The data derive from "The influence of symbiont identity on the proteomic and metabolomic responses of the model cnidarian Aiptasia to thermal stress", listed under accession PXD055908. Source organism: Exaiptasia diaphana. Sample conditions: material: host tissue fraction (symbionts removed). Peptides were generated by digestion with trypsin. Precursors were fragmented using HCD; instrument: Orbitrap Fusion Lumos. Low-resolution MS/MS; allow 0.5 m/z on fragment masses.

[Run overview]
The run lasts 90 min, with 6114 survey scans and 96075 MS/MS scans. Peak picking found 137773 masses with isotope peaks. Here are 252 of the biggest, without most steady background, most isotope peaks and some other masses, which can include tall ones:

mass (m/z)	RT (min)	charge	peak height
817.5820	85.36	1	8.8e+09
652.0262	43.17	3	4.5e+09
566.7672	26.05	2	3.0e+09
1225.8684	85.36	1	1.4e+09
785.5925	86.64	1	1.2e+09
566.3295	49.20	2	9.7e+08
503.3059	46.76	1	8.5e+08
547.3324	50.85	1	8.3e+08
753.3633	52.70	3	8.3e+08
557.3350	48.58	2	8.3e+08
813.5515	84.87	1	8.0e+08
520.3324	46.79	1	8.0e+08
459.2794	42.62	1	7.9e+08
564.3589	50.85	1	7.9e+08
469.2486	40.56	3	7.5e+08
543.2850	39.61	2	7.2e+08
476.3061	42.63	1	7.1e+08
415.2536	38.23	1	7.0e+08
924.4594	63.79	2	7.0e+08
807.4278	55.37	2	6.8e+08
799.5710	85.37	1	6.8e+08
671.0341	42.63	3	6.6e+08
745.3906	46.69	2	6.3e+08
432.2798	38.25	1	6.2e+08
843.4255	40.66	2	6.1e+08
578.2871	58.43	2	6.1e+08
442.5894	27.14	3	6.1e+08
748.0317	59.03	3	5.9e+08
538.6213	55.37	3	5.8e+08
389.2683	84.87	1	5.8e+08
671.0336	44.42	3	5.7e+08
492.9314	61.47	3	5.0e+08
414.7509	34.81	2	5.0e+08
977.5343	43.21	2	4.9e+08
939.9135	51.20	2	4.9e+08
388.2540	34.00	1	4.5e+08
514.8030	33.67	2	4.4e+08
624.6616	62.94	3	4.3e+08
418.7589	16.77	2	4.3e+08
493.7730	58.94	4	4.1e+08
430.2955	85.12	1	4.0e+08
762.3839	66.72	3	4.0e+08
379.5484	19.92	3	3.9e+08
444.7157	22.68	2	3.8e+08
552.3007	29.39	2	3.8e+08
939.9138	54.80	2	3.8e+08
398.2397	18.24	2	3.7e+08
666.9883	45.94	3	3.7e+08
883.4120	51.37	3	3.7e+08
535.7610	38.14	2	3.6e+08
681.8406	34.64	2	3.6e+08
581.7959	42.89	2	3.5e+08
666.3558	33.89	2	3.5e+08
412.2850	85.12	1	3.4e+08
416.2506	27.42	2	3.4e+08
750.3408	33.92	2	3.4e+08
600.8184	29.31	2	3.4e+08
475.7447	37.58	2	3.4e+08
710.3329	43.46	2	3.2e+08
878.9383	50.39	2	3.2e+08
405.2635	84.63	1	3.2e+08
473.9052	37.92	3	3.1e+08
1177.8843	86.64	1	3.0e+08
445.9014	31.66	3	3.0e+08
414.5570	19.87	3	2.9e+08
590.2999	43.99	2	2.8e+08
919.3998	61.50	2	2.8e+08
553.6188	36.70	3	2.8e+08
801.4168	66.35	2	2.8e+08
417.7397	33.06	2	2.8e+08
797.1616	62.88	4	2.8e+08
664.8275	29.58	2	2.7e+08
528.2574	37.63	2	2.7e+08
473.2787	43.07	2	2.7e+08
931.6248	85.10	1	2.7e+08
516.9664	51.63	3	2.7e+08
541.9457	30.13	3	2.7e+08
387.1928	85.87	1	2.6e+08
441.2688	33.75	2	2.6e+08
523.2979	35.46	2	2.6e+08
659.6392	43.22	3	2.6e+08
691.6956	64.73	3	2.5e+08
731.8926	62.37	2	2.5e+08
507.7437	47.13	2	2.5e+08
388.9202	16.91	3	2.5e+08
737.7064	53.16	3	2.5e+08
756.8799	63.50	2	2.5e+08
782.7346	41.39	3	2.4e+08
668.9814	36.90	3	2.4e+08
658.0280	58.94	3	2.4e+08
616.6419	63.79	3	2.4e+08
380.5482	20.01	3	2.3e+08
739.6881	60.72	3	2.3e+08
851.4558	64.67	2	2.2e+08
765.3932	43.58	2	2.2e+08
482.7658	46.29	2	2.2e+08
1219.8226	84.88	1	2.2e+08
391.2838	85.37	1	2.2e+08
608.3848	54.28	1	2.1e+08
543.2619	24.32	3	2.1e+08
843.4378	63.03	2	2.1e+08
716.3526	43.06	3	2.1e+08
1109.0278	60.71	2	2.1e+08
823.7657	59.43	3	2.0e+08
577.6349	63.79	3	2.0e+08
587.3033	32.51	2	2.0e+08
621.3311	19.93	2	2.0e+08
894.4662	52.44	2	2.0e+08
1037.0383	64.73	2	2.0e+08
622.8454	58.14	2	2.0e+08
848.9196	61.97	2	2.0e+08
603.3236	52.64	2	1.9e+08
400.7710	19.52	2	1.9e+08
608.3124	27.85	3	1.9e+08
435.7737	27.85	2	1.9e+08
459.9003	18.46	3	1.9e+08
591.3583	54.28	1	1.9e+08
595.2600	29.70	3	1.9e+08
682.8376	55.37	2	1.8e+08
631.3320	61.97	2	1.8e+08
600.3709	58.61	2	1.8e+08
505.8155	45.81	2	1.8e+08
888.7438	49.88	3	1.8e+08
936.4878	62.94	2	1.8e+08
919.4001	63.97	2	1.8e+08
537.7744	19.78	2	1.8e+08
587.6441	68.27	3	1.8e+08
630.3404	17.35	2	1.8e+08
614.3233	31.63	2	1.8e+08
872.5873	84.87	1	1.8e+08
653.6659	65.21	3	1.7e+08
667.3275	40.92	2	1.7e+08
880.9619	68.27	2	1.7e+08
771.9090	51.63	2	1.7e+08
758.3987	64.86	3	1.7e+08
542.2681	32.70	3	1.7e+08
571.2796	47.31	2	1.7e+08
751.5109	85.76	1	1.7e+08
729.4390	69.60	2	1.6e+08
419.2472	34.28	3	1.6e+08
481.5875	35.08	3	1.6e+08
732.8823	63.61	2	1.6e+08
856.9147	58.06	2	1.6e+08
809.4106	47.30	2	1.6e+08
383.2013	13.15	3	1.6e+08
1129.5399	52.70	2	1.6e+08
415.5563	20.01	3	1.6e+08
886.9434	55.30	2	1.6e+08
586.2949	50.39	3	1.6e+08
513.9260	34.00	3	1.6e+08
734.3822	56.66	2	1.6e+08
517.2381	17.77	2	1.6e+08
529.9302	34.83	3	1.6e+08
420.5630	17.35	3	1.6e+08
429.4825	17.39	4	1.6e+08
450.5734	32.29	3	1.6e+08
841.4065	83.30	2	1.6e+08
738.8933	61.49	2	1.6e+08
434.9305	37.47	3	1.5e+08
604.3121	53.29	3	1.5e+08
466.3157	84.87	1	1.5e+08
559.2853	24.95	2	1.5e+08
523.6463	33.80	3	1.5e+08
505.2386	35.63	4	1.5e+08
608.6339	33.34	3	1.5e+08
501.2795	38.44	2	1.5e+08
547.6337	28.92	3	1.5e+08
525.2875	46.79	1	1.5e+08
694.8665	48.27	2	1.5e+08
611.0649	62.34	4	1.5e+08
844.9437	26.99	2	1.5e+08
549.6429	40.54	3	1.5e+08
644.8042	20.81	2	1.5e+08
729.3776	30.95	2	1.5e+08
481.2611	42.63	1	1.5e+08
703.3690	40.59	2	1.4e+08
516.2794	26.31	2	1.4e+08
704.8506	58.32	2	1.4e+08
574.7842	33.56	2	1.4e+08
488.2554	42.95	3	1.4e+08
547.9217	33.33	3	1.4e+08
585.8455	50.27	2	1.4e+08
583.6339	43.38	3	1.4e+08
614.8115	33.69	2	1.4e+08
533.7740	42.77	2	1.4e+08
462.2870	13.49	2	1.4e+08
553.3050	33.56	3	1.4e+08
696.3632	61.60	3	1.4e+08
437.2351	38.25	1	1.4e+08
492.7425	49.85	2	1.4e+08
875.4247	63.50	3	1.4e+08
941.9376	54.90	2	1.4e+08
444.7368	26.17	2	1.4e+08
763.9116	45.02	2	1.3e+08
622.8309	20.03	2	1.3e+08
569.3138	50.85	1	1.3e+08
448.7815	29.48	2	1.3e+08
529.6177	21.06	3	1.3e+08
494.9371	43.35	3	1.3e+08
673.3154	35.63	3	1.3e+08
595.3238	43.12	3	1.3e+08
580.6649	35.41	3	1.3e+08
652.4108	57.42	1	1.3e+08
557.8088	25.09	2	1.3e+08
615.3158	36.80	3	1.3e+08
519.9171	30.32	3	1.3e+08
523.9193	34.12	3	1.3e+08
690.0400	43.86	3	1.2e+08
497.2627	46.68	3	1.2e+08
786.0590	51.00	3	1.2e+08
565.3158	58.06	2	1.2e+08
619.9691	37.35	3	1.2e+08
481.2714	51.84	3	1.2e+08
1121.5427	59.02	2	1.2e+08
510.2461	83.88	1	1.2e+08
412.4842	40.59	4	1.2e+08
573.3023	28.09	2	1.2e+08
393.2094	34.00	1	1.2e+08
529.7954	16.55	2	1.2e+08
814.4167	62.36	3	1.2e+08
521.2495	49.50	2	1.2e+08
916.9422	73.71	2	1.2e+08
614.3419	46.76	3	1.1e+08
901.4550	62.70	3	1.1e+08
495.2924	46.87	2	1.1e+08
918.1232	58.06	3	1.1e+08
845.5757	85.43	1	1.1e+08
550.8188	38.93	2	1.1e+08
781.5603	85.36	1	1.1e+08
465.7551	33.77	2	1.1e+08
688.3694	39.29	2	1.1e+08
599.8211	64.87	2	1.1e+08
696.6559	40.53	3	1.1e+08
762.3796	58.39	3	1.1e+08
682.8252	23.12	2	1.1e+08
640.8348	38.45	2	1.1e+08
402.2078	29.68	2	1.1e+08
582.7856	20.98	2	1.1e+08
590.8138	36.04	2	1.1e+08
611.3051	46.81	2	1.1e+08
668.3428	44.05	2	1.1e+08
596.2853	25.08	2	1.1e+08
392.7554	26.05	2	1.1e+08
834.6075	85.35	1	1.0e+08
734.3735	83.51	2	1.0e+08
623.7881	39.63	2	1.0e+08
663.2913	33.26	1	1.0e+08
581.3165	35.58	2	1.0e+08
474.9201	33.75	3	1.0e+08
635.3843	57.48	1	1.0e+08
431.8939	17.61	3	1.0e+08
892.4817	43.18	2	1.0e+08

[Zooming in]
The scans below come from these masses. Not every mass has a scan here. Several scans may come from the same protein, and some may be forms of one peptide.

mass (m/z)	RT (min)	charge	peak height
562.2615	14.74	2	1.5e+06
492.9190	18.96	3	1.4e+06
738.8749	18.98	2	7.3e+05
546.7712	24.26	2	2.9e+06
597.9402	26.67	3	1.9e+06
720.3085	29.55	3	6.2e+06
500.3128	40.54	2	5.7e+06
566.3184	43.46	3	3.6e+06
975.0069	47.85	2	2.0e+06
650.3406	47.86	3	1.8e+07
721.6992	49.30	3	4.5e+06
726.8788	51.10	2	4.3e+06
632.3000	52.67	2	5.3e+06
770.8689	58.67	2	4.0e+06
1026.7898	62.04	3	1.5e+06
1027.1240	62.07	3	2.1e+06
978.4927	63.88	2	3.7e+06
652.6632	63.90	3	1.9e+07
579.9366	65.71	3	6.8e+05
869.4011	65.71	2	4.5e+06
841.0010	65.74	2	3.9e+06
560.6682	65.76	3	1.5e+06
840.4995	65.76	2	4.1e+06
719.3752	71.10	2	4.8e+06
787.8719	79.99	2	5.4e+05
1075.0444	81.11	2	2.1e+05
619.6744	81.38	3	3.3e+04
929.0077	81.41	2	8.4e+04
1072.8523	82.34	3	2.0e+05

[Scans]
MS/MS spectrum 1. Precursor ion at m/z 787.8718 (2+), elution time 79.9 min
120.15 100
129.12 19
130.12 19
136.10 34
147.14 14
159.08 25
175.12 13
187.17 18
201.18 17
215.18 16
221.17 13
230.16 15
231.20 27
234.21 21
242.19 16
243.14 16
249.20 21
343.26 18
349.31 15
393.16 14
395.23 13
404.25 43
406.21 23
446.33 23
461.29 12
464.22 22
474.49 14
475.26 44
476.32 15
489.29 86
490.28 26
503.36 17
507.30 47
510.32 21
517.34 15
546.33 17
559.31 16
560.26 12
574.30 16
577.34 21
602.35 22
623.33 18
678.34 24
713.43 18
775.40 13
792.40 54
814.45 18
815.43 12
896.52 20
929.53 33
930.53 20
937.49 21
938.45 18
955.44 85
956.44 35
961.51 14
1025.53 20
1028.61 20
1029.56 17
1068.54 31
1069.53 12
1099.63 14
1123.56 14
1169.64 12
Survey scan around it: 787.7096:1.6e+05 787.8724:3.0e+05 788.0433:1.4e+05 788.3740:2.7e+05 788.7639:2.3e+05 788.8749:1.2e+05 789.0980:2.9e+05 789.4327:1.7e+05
Peptide candidates:
#1 [Gln->pyro-Glu]-QFFTLYNTLDDSK: firm
Matched peaks: 147.14: y1 +K; 234.21: y2 +S; 349.31: y3 +D; 464.22: y4 +D; 577.34: y5 +L; 678.34: y6 +T; 792.40: y7 +N; 955.44: y8 +Y; 1068.54: y9 +L; 1169.64: y10 +T; 406.21: b3 +[Gln->pyro-Glu]-QFF; 507.30: b4 +T; 129.12: y1-H2O; 130.12: y1-NH3; 559.31: y5-H2O; 775.40: y7-NH3; 937.49: y8-H2O; 242.19: b2-NH3; 489.29: b4-H2O; 602.35: b5-H2O; 231.20: a2; 120.15: Imm-F; 136.10: Imm-Y; 956.44: y8 13C; 1069.53: y9 13C

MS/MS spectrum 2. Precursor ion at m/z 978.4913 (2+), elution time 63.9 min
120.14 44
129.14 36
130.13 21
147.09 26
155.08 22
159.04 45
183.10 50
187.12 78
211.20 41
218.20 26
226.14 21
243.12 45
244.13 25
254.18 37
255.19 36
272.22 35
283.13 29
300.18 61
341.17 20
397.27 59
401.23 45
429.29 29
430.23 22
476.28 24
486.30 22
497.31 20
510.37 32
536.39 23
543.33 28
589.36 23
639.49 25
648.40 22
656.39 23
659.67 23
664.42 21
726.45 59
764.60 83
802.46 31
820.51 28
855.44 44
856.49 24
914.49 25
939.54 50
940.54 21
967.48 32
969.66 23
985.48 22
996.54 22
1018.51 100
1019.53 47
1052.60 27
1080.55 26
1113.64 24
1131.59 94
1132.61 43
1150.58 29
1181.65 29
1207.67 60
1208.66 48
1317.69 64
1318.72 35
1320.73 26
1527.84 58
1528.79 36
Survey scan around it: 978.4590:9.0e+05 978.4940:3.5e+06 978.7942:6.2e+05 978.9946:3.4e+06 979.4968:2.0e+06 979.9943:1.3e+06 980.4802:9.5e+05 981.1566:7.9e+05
Peptide candidates:
#1 GEIEPLWIYEHIEEAK: firm
Matched peaks: 147.09: y1 +K; 218.20: y2 +A; 476.28: y4 +EE; 589.36: y5 +I; 726.45: y6 +H; 855.44: y7 +E; 1018.51: y8 +Y; 1131.59: y9 +I; 1317.69: y10 +W; 659.67: y10^2; 1527.84: y12 +PL; 764.60: y12^2; 187.12: b2 +GE; 300.18: b3 +I; 429.29: b4 +E; 639.49: b6 +PL; 129.14: y1-H2O; 1113.64: y9-H2O; 283.13: b3-NH3; 272.22: a3; 401.23: a4; 969.66: p-H2O^2; 856.49: y7 13C; 1019.53: y8 13C; 1132.61: y9 13C; 1318.72: y10 13C; 1528.79: y12 13C

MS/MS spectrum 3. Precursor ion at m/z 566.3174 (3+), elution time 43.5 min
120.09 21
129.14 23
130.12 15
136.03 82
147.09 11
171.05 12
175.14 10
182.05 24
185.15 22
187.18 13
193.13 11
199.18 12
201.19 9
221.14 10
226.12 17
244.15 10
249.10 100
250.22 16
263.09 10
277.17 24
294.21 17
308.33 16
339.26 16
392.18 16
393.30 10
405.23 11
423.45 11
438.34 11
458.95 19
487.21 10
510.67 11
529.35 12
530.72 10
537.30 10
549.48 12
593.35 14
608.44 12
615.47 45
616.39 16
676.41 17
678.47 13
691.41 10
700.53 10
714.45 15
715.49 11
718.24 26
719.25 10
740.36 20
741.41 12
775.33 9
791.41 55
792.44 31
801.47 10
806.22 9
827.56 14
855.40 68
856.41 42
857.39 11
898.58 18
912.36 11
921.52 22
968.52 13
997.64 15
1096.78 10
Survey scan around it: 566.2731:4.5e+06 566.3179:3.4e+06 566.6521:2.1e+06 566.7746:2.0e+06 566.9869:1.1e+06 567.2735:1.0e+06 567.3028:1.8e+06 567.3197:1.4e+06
Peptide candidates:
#1 DM[Oxidation]PQIVVAIVPTNRK: firm
Matched peaks: 147.09: y1 +K; 615.47: y5; 308.33: y5^2; 714.45: y6 +V; 827.56: y7 +I; 898.58: y8 +A; 997.64: y9 +V; 1096.78: y10 +V; 718.24: y13^2 +PQI; 791.41: y14^2 +M[Oxidation]; 263.09: b2 +DM[Oxidation]; 700.53: b6; 129.14: y1-H2O; 616.39: y5 13C

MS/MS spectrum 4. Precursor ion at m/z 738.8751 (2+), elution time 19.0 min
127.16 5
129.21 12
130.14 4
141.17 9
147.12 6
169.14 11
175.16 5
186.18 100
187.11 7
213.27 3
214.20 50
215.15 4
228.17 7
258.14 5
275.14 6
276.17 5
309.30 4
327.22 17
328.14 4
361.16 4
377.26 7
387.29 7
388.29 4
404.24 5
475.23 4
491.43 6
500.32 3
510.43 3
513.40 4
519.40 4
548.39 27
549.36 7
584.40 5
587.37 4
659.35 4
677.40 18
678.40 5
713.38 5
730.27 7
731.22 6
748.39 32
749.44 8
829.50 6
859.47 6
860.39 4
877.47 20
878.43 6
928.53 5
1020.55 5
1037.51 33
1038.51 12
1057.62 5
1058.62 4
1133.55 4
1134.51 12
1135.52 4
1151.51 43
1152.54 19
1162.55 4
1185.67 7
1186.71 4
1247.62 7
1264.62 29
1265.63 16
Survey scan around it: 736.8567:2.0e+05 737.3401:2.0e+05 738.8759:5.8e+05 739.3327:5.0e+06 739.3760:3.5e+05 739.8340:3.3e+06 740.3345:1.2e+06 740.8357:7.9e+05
Peptide candidates:
#1 KYQEVNQSLPDR: good
Matched peaks: 175.16: y1 +R; 387.29: y3 +PD; 500.32: y4 +L; 587.37: y5 +S; 829.50: y7 +NQ; 928.53: y8 +V; 1057.62: y9 +E; 1185.67: y10 +Q; 275.14: b2-NH3; 1058.62: y9 13C; 1186.71: y10 13C

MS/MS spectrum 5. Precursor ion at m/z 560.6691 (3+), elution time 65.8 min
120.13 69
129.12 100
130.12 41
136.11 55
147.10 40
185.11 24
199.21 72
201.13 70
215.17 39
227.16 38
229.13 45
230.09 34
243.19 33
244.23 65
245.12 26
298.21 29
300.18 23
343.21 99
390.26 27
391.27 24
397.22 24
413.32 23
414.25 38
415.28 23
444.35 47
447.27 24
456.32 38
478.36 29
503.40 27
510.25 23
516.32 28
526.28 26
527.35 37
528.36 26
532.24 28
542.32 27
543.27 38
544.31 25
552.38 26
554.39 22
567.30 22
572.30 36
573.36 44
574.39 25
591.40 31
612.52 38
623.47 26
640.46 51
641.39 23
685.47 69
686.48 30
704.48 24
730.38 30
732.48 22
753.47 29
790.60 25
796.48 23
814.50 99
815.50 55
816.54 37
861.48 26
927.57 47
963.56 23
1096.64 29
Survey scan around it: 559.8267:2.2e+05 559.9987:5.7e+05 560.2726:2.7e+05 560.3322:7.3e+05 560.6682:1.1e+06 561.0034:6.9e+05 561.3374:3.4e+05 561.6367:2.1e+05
Peptide candidates:
#1 LINDIALLELQTPVK: firm
Matched peaks: 147.10: y1 +K; 343.21: y3 +PV; 444.35: y4 +T; 572.30: y5 +Q; 685.47: y6 +L; 814.50: y7 +E; 927.57: y8 +L; 227.16: b2 +LI; 456.32: b4 +ND; 640.46: b6 +IA; 753.47: b7 +L; 129.12: y1-H2O; 554.39: y5-H2O; 796.48: y7-H2O; 552.38: b5-NH3; 623.47: b6-NH3; 199.21: a2; 641.39: b6 13C; 686.48: y6 13C; 815.50: y7 13C

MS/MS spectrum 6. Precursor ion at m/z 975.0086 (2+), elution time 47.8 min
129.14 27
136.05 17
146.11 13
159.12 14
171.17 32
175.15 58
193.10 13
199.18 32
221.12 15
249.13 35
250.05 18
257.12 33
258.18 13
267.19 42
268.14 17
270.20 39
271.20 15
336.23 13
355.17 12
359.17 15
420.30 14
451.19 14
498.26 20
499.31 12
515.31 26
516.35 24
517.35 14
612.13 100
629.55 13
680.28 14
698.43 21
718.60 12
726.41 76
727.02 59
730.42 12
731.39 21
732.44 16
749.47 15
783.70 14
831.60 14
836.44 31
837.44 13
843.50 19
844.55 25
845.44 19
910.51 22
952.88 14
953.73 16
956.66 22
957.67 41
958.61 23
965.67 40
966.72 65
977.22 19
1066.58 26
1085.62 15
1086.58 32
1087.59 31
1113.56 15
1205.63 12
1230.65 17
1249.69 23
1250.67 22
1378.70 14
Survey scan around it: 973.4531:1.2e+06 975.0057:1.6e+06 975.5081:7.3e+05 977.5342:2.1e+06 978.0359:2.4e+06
Peptide candidates:
#1 VVAIDNDRTESYLNAIR: firm
Matched peaks: 175.15: y1 +R; 359.17: y3 +AI; 749.47: y6 +YLN; 836.44: y7 +S; 965.67: y8 +E; 1066.58: y9 +T; 612.13: y10^2 +R; 726.41: y12^2 +ND; 199.18: b2 +VV; 270.20: b3 +A; 498.26: b5 +ID; 1113.56: b10; 731.39: y6-H2O; 1205.63: y10-NH3; 171.17: a2; 1085.62: a10; 831.60: b15^2 or y14-H2O^2; 136.05: Imm-Y; 837.44: y7 13C

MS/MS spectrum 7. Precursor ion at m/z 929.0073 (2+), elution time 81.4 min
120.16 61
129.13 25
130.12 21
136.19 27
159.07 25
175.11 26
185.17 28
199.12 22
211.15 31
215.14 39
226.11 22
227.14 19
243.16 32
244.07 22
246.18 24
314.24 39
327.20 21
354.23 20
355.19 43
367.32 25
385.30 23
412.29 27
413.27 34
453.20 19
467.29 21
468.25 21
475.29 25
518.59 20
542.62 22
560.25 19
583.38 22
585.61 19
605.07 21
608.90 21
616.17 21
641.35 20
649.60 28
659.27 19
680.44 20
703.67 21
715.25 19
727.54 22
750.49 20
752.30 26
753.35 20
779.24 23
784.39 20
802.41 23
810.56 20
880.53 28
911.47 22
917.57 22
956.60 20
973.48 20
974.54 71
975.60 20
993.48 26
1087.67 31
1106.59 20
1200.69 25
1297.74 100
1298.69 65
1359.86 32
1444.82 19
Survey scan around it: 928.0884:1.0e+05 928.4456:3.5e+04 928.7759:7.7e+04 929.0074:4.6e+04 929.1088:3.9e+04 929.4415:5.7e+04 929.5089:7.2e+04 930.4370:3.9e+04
Peptide candidates:
#1 ELAVFPLIGITLDNDAR: firm
Matched peaks: 175.11: y1 +R; 246.18: y2 +A; 475.29: y4 +ND; 917.57: y8; 974.54: y9 +G; 1087.67: y10 +I; 1200.69: y11 +L; 1297.74: y12 +P; 649.60: y12^2; 1444.82: y13 +F; 243.16: b2 +EL; 314.24: b3 +A; 413.27: b4 +V; 560.25: b5 +F; 215.14: a2; 385.30: a4; 120.16: Imm-F; 975.60: y9 13C; 1298.69: y12 13C

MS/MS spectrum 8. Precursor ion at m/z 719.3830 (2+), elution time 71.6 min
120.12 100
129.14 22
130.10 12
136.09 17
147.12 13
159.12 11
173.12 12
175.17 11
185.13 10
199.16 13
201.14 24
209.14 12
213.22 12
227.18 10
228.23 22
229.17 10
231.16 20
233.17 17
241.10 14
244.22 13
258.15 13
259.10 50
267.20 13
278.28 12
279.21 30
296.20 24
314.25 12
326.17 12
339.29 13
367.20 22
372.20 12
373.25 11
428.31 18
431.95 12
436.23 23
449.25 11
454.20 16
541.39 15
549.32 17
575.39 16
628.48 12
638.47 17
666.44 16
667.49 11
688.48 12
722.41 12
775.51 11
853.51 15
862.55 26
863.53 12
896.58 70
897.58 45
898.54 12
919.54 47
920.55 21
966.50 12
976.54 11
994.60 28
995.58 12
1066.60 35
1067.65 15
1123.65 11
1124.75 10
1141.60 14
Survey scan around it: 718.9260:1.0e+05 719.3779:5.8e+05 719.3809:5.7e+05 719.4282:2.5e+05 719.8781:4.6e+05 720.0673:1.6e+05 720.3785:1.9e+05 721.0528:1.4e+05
Peptide candidates:
#1 EPSASLADKLFFL: firm
Matched peaks: 279.21: y2 +FL; 853.51: y7; 966.50: y8 +L; 227.18: b2 +EP; 314.25: b3 +S; 209.14: b2-H2O; 296.20: b3-H2O; 367.20: b4-H2O; 454.20: b5-H2O; 994.60: b10-H2O; 1141.60: b11-H2O; 199.16: a2; 120.12: Imm-F; 995.58: b10-H2O 13C

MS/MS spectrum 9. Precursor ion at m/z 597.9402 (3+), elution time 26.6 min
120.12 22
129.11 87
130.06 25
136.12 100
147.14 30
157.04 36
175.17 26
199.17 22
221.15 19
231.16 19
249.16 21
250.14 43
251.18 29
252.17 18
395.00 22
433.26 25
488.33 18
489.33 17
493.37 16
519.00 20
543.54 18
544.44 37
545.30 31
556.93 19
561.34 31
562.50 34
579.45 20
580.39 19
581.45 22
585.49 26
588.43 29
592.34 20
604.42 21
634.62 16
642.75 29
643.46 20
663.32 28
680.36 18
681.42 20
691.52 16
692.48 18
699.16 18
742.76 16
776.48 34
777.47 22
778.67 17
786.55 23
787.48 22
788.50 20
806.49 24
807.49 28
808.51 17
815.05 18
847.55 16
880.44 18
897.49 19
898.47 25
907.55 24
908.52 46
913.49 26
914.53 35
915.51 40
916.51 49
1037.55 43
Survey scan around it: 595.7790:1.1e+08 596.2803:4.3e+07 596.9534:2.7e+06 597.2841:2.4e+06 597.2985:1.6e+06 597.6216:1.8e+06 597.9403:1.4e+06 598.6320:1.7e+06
Peptide candidates:
#1 YGSSIDANAHLC[Carbamidomethyl]AGEAR: firm
Matched peaks: 175.17: y1 +R; 663.32: y6; 776.48: y7 +L; 913.49: y8 +H; 585.49: y11^2 +ANA; 642.75: y12^2 +D; 742.76: y14^2 +SI; 786.55: y15^2 +S; 815.05: y16^2 +G; 221.15: b2 +YG; 157.04: y1-H2O; 592.34: p-H2O^3; 136.12: Imm-Y; 777.47: y7 13C

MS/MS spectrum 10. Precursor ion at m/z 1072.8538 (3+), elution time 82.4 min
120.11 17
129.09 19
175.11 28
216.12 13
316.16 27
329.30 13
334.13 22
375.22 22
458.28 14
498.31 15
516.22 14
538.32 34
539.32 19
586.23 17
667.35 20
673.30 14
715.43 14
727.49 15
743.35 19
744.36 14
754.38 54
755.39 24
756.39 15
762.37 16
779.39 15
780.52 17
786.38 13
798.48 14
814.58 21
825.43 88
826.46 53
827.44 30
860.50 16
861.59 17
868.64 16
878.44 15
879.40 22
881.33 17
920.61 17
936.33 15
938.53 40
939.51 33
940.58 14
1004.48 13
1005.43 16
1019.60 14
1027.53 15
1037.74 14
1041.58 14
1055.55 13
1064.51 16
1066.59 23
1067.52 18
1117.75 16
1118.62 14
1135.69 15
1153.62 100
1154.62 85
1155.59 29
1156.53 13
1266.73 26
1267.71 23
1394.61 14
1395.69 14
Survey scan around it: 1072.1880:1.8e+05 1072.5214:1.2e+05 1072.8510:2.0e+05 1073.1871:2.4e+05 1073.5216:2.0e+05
Peptide candidates:
#1 EGM[Oxidation]LSSSAVGSIVELQSEQISQIASEYAER as its M+2 isotope: firm
Matched peaks: 175.11: y1 +R; 375.22: y3 +AE; 538.32: y4 +Y; 667.35: y5 +E; 754.38: y6 +S; 825.43: y7 +A; 938.53: y8 +I; 1066.59: y9 +Q; 1153.62: y10 +S; 1266.73: y11 +I; 1394.61: y12 +Q; 334.13: b3 +EGM[Oxidation]; 779.39: b8; 878.44: b9 +V; 316.16: b3-H2O; 516.22: b5-H2O; 860.50: b9-H2O; 1004.48: b11-H2O; 762.37: y13^2 or b8-NH3; 755.39: y6 13C; 826.46: y7 13C; 1067.52: y9 13C; 1154.62: y10 13C; 1267.71: y11 13C; 1395.69: y12 13C

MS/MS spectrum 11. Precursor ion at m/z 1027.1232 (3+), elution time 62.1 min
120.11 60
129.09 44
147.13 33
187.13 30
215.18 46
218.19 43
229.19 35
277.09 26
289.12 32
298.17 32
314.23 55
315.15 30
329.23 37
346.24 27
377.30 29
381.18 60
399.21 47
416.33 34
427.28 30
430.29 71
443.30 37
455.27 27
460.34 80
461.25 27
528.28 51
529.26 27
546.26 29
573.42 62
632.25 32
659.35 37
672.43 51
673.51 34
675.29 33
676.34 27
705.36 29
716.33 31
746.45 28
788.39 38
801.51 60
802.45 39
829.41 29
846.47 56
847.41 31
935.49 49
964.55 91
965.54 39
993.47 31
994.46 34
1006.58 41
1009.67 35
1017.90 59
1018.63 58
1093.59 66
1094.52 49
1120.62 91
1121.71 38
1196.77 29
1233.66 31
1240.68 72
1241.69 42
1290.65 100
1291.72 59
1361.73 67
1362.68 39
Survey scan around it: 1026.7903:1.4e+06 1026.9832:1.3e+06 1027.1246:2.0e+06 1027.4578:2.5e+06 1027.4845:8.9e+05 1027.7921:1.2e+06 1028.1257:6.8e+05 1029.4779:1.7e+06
Peptide candidates:
#1 NNDKC[Carbamidomethyl]TIFNDAQEC[Carbamidomethyl]QFEYEVLNQAK as its M+1 isotope: firm
Matched peaks: 147.13: y1 +K; 218.19: y2 +A; 346.24: y3 +Q; 460.34: y4 +N; 573.42: y5 +L; 672.43: y6 +V; 801.51: y7 +E; 964.55: y8 +Y; 1093.59: y9 +E; 1240.68: y10 +F; 229.19: b2 +NN; 632.25: b5 +DKC[Carbamidomethyl]; 846.47: b7 +TI; 455.27: b4-NH3; 705.36: a6; 829.41: y13^2 or b7-NH3; 993.47: b8 or b16^2; 120.11: Imm-F; 461.25: y4 13C; 802.45: y7 13C; 847.41: b7 13C; 965.54: y8 13C; 1094.52: y9 13C; 1241.69: y10 13C

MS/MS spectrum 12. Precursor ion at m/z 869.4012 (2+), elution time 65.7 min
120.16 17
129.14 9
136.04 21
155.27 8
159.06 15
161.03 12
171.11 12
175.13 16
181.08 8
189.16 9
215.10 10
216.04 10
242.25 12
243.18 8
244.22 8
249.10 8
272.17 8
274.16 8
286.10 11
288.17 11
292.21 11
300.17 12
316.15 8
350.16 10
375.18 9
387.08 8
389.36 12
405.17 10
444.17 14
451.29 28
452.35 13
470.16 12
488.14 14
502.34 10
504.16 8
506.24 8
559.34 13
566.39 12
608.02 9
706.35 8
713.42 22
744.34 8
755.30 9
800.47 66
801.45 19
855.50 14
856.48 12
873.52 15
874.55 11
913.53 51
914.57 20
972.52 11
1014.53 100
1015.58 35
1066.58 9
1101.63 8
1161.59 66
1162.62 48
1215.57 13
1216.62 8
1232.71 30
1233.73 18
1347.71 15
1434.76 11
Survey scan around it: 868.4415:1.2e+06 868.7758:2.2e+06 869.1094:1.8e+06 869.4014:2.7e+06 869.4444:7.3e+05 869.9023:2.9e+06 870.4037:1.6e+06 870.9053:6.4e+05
Peptide candidates:
#1 TSDSDAFTLSFDYIR: firm
Matched peaks: 175.13: y1 +R; 288.17: y2 +I; 451.29: y3 +Y; 566.39: y4 +D; 713.42: y5 +F; 800.47: y6 +S; 913.53: y7 +L; 1014.53: y8 +T; 1161.59: y9 +F; 1232.71: y10 +A; 1347.71: y11 +D; 1434.76: y12 +S; 189.16: b2 +TS; 506.24: b5 +DSD; 171.11: b2-H2O; 286.10: b3-H2O; 488.14: b5-H2O; 559.34: b6-H2O; 706.35: b7-H2O; 120.16: Imm-F; 136.04: Imm-Y; 801.45: y6 13C; 914.57: y7 13C; 1015.58: y8 13C; 1162.62: y9 13C; 1233.73: y10 13C

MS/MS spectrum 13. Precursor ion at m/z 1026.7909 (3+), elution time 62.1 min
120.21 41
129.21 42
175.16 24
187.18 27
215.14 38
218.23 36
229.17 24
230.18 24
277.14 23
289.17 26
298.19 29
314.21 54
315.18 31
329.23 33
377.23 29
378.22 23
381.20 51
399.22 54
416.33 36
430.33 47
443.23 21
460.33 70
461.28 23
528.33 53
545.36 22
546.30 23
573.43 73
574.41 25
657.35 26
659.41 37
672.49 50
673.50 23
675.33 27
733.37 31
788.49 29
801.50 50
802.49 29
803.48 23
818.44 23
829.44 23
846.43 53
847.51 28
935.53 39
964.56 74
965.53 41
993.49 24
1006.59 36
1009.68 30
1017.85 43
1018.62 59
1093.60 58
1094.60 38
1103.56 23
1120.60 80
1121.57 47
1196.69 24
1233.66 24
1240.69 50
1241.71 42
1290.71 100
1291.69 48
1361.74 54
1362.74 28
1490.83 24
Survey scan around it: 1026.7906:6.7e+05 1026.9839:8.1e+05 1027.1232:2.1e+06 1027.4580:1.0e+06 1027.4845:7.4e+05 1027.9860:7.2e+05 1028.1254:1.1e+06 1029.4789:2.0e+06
Peptide candidates:
#1 NNDKC[Carbamidomethyl]TIFNDAQEC[Carbamidomethyl]QFEYEVLNQAK: firm
Matched peaks: 218.23: y2 +AK; 460.33: y4 +NQ; 573.43: y5 +L; 672.49: y6 +V; 801.50: y7 +E; 964.56: y8 +Y; 1093.60: y9 +E; 1240.69: y10 +F; 229.17: b2 +NN; 733.37: b6; 846.43: b7 +I; 129.21: y1-H2O; 443.23: y4-NH3; 818.44: a7; 829.44: y13^2 or b7-NH3; 993.49: b8 or b16^2; 120.21: Imm-F; 461.28: y4 13C; 574.41: y5 13C; 673.50: y6 13C; 802.49: y7 13C; 847.51: b7 13C; 965.53: y8 13C; 1094.60: y9 13C; 1241.71: y10 13C

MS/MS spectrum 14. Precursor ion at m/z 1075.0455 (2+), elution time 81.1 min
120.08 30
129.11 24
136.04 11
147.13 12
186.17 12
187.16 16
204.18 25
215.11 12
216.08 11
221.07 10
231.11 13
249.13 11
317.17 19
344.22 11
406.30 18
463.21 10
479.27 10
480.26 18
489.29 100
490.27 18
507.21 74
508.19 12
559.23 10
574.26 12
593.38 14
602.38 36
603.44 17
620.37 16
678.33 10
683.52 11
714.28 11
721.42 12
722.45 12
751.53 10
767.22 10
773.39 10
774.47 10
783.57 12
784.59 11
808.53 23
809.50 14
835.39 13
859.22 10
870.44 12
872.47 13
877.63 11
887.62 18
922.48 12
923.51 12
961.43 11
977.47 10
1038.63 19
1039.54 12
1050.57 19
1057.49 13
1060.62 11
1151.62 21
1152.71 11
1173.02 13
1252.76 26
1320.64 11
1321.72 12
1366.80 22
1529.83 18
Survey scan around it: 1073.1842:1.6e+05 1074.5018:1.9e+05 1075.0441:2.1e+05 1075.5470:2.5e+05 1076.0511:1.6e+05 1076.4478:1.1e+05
Compared with scan 1, this peptide measures about 574.35 Da heavier. Shared peaks include that scan's b3, b4 and y1. Shifted by that mass: scan 1's y2 to 808.53 (y7 here), y4 to 1038.63 (y9 here), y5 to 1151.62 (y10 here), y6 to 1252.76 (y11 here), y7 to 1366.80 (y12 here).
Peptide candidates:
#1 [Gln->pyro-Glu]-QFFTLYNTLDDSKLYLGK: firm
Matched peaks: 147.13: y1 +K; 204.18: y2 +G; 317.17: y3 +L; 480.26: y4 +Y; 593.38: y5 +L; 721.42: y6 +K; 808.53: y7 +S; 1038.63: y9 +DD; 1151.62: y10 +L; 1252.76: y11 +T; 1366.80: y12 +N; 1529.83: y13 +Y; 872.47: y15^2 +TL; 406.30: b3 +[Gln->pyro-Glu]-QFF; 507.21: b4 +T; 620.37: b5 +L; 129.11: y1-H2O; 186.17: y2-H2O; 187.16: y2-NH3; 489.29: b4-H2O; 602.38: b5-H2O; 231.11: a2; 479.27: a4; 120.08: Imm-F; 136.04: Imm-Y; 508.19: b4 13C; 603.44: b5-H2O 13C; 809.50: y7 13C; 1039.54: y9 13C; 1152.71: y10 13C

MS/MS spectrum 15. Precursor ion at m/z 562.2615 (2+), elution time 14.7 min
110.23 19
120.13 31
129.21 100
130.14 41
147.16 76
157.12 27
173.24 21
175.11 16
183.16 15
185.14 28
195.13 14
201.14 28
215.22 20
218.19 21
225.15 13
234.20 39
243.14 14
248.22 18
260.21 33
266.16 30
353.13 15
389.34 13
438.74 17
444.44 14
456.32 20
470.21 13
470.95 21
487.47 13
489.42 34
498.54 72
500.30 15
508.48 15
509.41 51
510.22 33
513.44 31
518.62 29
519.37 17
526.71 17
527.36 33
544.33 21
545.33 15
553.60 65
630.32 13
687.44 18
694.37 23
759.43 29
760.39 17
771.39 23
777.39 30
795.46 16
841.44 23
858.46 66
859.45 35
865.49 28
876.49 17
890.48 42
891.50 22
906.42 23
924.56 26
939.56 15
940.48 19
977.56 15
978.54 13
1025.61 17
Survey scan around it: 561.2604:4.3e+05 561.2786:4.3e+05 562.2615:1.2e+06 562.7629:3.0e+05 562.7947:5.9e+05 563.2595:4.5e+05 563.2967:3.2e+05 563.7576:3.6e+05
Peptide candidates:
#1 AGHSYENFAK: firm
Matched peaks: 147.16: y1 +K; 218.19: y2 +A; 771.39: y6; 858.46: y7 +S; 498.54: y8^2 +H; 129.21: b2 +AG; 266.16: b3 +H; 353.13: b4 +S; 759.43: b7 +YEN; 906.42: b8 +F; 977.56: b9 +A; 201.14: y2-NH3; 841.44: y7-NH3; 248.22: b3-H2O; 489.42: b9^2 or y8-H2O^2; 553.60: p-H2O^2; 110.23: Imm-H; 120.13: Imm-F; 760.39: b7 13C; 859.45: y7 13C

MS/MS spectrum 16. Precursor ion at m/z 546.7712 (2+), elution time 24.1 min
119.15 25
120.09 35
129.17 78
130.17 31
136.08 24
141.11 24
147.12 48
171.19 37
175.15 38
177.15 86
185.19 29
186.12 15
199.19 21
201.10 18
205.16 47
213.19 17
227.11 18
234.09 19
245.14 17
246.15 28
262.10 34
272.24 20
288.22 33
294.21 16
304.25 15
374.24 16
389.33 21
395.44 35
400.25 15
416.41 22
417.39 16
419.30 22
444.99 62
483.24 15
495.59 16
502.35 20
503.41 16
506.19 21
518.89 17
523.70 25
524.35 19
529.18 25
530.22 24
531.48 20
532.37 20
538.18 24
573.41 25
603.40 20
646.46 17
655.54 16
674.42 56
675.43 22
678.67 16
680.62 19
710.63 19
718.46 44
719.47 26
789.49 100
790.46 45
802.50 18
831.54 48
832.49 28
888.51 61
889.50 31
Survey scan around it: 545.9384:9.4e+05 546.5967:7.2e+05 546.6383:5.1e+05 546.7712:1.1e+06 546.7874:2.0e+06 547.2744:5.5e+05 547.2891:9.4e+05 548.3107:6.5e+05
Peptide candidates:
#1 TC[Carbamidomethyl]IDALGASGK: good
Matched peaks: 147.12: y1 +K; 419.30: y5; 532.37: y6 +L; 603.40: y7 +A; 718.46: y8 +D; 831.54: y9 +I; 416.41: y9^2; 262.10: b2 +TC[Carbamidomethyl]; 674.42: b6; 802.50: b8 +GA; 129.17: y1-H2O; 234.09: a2; 675.43: b6 13C; 719.47: y8 13C; 832.49: y9 13C

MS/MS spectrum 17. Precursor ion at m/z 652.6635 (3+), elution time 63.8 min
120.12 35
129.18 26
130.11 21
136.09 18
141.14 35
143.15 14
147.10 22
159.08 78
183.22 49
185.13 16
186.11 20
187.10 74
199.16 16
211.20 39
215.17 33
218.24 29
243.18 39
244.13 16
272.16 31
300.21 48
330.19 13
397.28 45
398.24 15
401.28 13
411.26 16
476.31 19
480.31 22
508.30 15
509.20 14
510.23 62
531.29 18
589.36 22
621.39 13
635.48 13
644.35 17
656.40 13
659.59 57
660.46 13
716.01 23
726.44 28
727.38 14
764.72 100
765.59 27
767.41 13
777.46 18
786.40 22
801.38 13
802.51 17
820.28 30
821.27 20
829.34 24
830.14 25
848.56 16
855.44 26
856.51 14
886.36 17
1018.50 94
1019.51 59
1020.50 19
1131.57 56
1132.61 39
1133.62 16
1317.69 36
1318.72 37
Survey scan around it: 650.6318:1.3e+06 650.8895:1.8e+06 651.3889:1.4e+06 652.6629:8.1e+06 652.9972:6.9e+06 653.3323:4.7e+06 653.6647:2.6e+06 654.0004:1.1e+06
Same neutral mass as scan 2, at another charge and at about the same time. Shared peaks include scan 2's y5, y6, y7, y8, y9, y10, y10^2 and y12^2.
Peptide candidates:
#1 GEIEPLWIYEHIEEAK: firm
Matched peaks: 147.10: y1 +K; 218.24: y2 +A; 476.31: y4 +EE; 589.36: y5 +I; 726.44: y6 +H; 855.44: y7 +E; 1018.50: y8 +Y; 1131.57: y9 +I; 1317.69: y10 +W; 659.59: y10^2; 716.01: y11^2 +L; 764.72: y12^2 +P; 829.34: y13^2 +E; 187.10: b2 +GE; 300.21: b3 +I; 215.17: b4^2 +E; 129.18: y1-H2O; 330.19: y3-NH3; 411.26: b4-H2O; 508.30: b5-H2O; 621.39: b6-H2O; 272.16: a3; 401.28: a4; 510.23: y8^2 or y12^3; 136.09: Imm-Y; 159.08: Imm-W; 727.38: y6 13C; 856.51: y7 13C; 1019.51: y8 13C; 1132.61: y9 13C; 1318.72: y10 13C

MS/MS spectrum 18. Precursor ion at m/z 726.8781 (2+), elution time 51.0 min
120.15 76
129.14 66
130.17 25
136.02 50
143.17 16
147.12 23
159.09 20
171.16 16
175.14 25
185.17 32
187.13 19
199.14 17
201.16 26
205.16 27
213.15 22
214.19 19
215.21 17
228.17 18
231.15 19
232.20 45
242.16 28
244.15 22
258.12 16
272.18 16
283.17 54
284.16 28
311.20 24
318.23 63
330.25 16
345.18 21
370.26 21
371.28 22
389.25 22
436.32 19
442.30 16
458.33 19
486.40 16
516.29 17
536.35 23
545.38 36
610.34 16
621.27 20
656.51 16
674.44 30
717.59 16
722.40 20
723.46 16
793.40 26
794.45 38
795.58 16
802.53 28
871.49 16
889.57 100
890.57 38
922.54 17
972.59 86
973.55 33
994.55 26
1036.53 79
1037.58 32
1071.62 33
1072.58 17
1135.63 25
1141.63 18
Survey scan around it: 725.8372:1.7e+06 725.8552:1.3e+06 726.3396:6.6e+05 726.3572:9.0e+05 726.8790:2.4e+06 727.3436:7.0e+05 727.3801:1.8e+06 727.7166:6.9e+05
Peptide candidates:
#1 FGLVM[Oxidation]SQESLIGR: firm
Matched peaks: 175.14: y1 +R; 232.20: y2 +G; 345.18: y3 +I; 458.33: y4 +L; 545.38: y5 +S; 674.44: y6 +E; 802.53: y7 +Q; 889.57: y8 +S; 1036.53: y9 +M[Oxidation]; 1135.63: y10 +V; 205.16: b2 +FG; 318.23: b3 +L; 871.49: y8-H2O; 187.13: b2-H2O; 389.25: a4; 536.35: a5; 890.57: y8 13C; 1037.58: y9 13C

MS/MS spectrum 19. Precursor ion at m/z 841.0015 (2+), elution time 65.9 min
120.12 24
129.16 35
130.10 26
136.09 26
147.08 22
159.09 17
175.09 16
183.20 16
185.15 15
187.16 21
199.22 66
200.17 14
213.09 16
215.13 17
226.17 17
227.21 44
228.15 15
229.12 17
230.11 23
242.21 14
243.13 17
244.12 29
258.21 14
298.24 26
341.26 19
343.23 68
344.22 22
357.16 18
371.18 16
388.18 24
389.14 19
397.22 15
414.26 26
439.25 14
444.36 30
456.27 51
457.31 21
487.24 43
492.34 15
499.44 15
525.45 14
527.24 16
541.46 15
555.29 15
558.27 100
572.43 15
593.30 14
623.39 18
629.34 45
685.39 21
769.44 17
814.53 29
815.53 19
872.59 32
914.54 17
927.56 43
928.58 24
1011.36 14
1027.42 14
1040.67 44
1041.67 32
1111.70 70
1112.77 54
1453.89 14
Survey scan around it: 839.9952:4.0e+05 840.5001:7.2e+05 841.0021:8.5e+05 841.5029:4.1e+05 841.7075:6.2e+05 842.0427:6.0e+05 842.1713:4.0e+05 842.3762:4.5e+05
Peptide candidates:
#1 LINDIALLELQTPVK as its M+1 isotope: firm
Matched peaks: 147.08: y1 +K; 343.23: y3 +PV; 444.36: y4 +T; 572.43: y5 +Q; 685.39: y6 +L; 814.53: y7 +E; 927.56: y8 +L; 1040.67: y9 +L; 1111.70: y10 +A; 1453.89: y13 +NDI; 227.21: b2 +LI; 341.26: b3 +N; 456.27: b4 +D; 129.16: y1-H2O; 555.29: y5-NH3; 439.25: b4-NH3; 623.39: b6-NH3; 199.22: a2; 457.31: b4 13C; 815.53: y7 13C; 928.58: y8 13C; 1041.67: y9 13C; 1112.77: y10 13C

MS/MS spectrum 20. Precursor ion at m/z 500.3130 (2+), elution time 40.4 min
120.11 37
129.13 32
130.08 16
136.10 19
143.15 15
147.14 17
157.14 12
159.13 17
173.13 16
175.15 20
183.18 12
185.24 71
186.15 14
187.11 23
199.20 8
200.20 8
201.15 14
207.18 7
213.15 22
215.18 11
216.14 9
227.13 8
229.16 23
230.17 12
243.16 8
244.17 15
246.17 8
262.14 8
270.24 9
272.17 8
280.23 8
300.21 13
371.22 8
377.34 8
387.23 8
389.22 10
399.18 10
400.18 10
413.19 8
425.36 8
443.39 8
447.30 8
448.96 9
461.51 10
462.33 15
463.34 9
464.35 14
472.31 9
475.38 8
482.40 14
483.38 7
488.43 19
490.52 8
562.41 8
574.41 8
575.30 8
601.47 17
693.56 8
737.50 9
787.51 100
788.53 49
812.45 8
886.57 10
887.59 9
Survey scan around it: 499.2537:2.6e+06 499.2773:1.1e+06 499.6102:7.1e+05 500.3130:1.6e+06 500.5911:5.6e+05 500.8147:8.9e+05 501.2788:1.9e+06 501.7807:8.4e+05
Peptide candidates:
#1 LVGEIVLTR: firm
Matched peaks: 175.15: y1 +R; 389.22: y3 +LT; 488.43: y4 +V; 601.47: y5 +I; 787.51: y7 +GE; 886.57: y8 +V; 213.15: b2 +LV; 270.24: b3 +G; 399.18: b4 +E; 157.14: y1-H2O; 185.24: a2; 788.53: y7 13C

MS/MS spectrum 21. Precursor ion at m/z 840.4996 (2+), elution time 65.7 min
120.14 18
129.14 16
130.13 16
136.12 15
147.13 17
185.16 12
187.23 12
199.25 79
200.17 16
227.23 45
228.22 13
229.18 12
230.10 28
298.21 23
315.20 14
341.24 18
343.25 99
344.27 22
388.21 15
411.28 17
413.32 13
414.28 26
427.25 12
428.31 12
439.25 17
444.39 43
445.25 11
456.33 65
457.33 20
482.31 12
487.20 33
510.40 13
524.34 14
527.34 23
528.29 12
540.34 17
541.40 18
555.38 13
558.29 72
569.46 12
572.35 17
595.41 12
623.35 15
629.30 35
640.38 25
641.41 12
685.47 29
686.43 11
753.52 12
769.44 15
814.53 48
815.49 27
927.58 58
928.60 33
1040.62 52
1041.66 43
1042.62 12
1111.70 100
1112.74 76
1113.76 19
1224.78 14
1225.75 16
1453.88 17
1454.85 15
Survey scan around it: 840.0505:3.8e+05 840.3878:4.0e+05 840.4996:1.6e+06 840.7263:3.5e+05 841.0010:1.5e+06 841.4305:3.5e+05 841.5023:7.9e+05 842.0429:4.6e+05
The same neutral mass as scan 5, at another charge and at about the same time. The peaks in common include that scan's b7, y1, y3, y4, y5, y6, y7 and y8.
Peptide candidates:
#1 LINDIALLELQTPVK: firm
Matched peaks: 147.13: y1 +K; 343.25: y3 +PV; 444.39: y4 +T; 572.35: y5 +Q; 685.47: y6 +L; 814.53: y7 +E; 927.58: y8 +L; 1040.62: y9 +L; 1111.70: y10 +A; 1224.78: y11 +I; 1453.88: y13 +ND; 227.23: b2 +LI; 341.24: b3 +N; 456.33: b4 +D; 569.46: b5 +I; 640.38: b6 +A; 753.52: b7 +L; 129.14: y1-H2O; 427.25: y4-NH3; 555.38: y5-NH3; 439.25: b4-NH3; 623.35: b6-NH3; 199.25: a2; 541.40: a5; 445.25: y4 13C; 457.33: b4 13C; 641.41: b6 13C; 686.43: y6 13C; 815.49: y7 13C; 928.60: y8 13C; 1041.66: y9 13C; 1112.74: y10 13C; 1454.85: y13 13C

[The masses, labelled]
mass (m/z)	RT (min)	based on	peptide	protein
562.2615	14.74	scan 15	AGHSYENFAK	Uncharacterized protein (A0A913XVE2)
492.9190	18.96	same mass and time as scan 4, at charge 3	KYQEVNQSLPDR	Piwi-like protein 1 (A0A913WYK3)
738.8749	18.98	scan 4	KYQEVNQSLPDR	Piwi-like protein 1 (A0A913WYK3)
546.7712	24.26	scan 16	TC[Carbamidomethyl]IDALGASGK	Uncharacterized protein (A0A913XVE2)
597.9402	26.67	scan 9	YGSSIDANAHLC[Carbamidomethyl]AGEAR	Uncharacterized protein (A0A913Y6I1)
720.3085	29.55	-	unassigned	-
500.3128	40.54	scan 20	LVGEIVLTR	Piwi-like protein 1 (A0A913WYK3)
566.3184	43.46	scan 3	DM[Oxidation]PQIVVAIVPTNRK	Piwi-like protein 1 (A0A913WYK3)
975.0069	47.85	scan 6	VVAIDNDRTESYLNAIR	Piwi-like protein 1 (A0A913WYK3)
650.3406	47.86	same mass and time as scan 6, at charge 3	VVAIDNDRTESYLNAIR	Piwi-like protein 1 (A0A913WYK3)
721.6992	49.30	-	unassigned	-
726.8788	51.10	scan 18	FGLVM[Oxidation]SQESLIGR	Piwi-like protein 1 (A0A913WYK3)
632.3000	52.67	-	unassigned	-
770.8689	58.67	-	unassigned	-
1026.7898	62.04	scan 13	NNDKC[Carbamidomethyl]TIFNDAQEC[Carbamidomethyl]QFEYEVLNQAK	Uncharacterized protein (A0A913YIT2)
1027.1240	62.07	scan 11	NNDKC[Carbamidomethyl]TIFNDAQEC[Carbamidomethyl]QFEYEVLNQAK as its M+1 isotope	Uncharacterized protein (A0A913YIT2)
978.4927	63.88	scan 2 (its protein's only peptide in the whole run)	GEIEPLWIYEHIEEAK	SAM domain-containing protein (A0A913XER8) (rests on one peptide)
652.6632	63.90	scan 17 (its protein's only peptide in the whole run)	GEIEPLWIYEHIEEAK	SAM domain-containing protein (A0A913XER8) (rests on one peptide)
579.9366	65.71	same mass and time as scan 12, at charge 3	TSDSDAFTLSFDYIR	Uncharacterized protein (A0A913XVE2)
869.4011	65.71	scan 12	TSDSDAFTLSFDYIR	Uncharacterized protein (A0A913XVE2)
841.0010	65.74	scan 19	LINDIALLELQTPVK as its M+1 isotope	Uncharacterized protein (A0A913Y6I1)
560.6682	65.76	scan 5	LINDIALLELQTPVK	Uncharacterized protein (A0A913Y6I1)
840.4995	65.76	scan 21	LINDIALLELQTPVK	Uncharacterized protein (A0A913Y6I1)
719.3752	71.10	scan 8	EPSASLADKLFFL	Piwi-like protein 1 (A0A913WYK3)
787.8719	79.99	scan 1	[Gln->pyro-Glu]-QFFTLYNTLDDSK	Coiled-coil domain-containing protein 93 (A0A913Y9I0)
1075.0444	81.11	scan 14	[Gln->pyro-Glu]-QFFTLYNTLDDSKLYLGK	Coiled-coil domain-containing protein 93 (A0A913Y9I0)
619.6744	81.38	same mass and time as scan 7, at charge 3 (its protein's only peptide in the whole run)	ELAVFPLIGITLDNDAR	Uncharacterized protein (A0A913YXW8) (rests on one peptide)
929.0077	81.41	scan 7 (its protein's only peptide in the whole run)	ELAVFPLIGITLDNDAR	Uncharacterized protein (A0A913YXW8) (rests on one peptide)
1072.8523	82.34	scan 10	EGM[Oxidation]LSSSAVGSIVELQSEQISQIASEYAER as its M+2 isotope	Coiled-coil domain-containing protein 93 (A0A913Y9I0)

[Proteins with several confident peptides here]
- Scans 1, 10 and 14: 3 peptides of Coiled-coil domain-containing protein 93 (A0A913Y9I0). These scans cover residues 289-318 and 527-544 of its 642 residues.
- Scans 3, 4, 6, 8, 18 and 20: 6 peptides of Piwi-like protein 1 (A0A913WYK3). These scans cover residues 148-160, 308-316, 534-550, 556-570, 690-701 and 857-869 of its 869 residues.
- Scans 5, 9, 19 and 21: 2 peptides of Uncharacterized protein (A0A913Y6I1). These scans cover residues 113-127 and 181-197 of its 391 residues.
- Scans 12, 15 and 16: 3 peptides of Uncharacterized protein (A0A913XVE2). These scans cover residues 39-49, 59-73 and 86-95 of its 304 residues.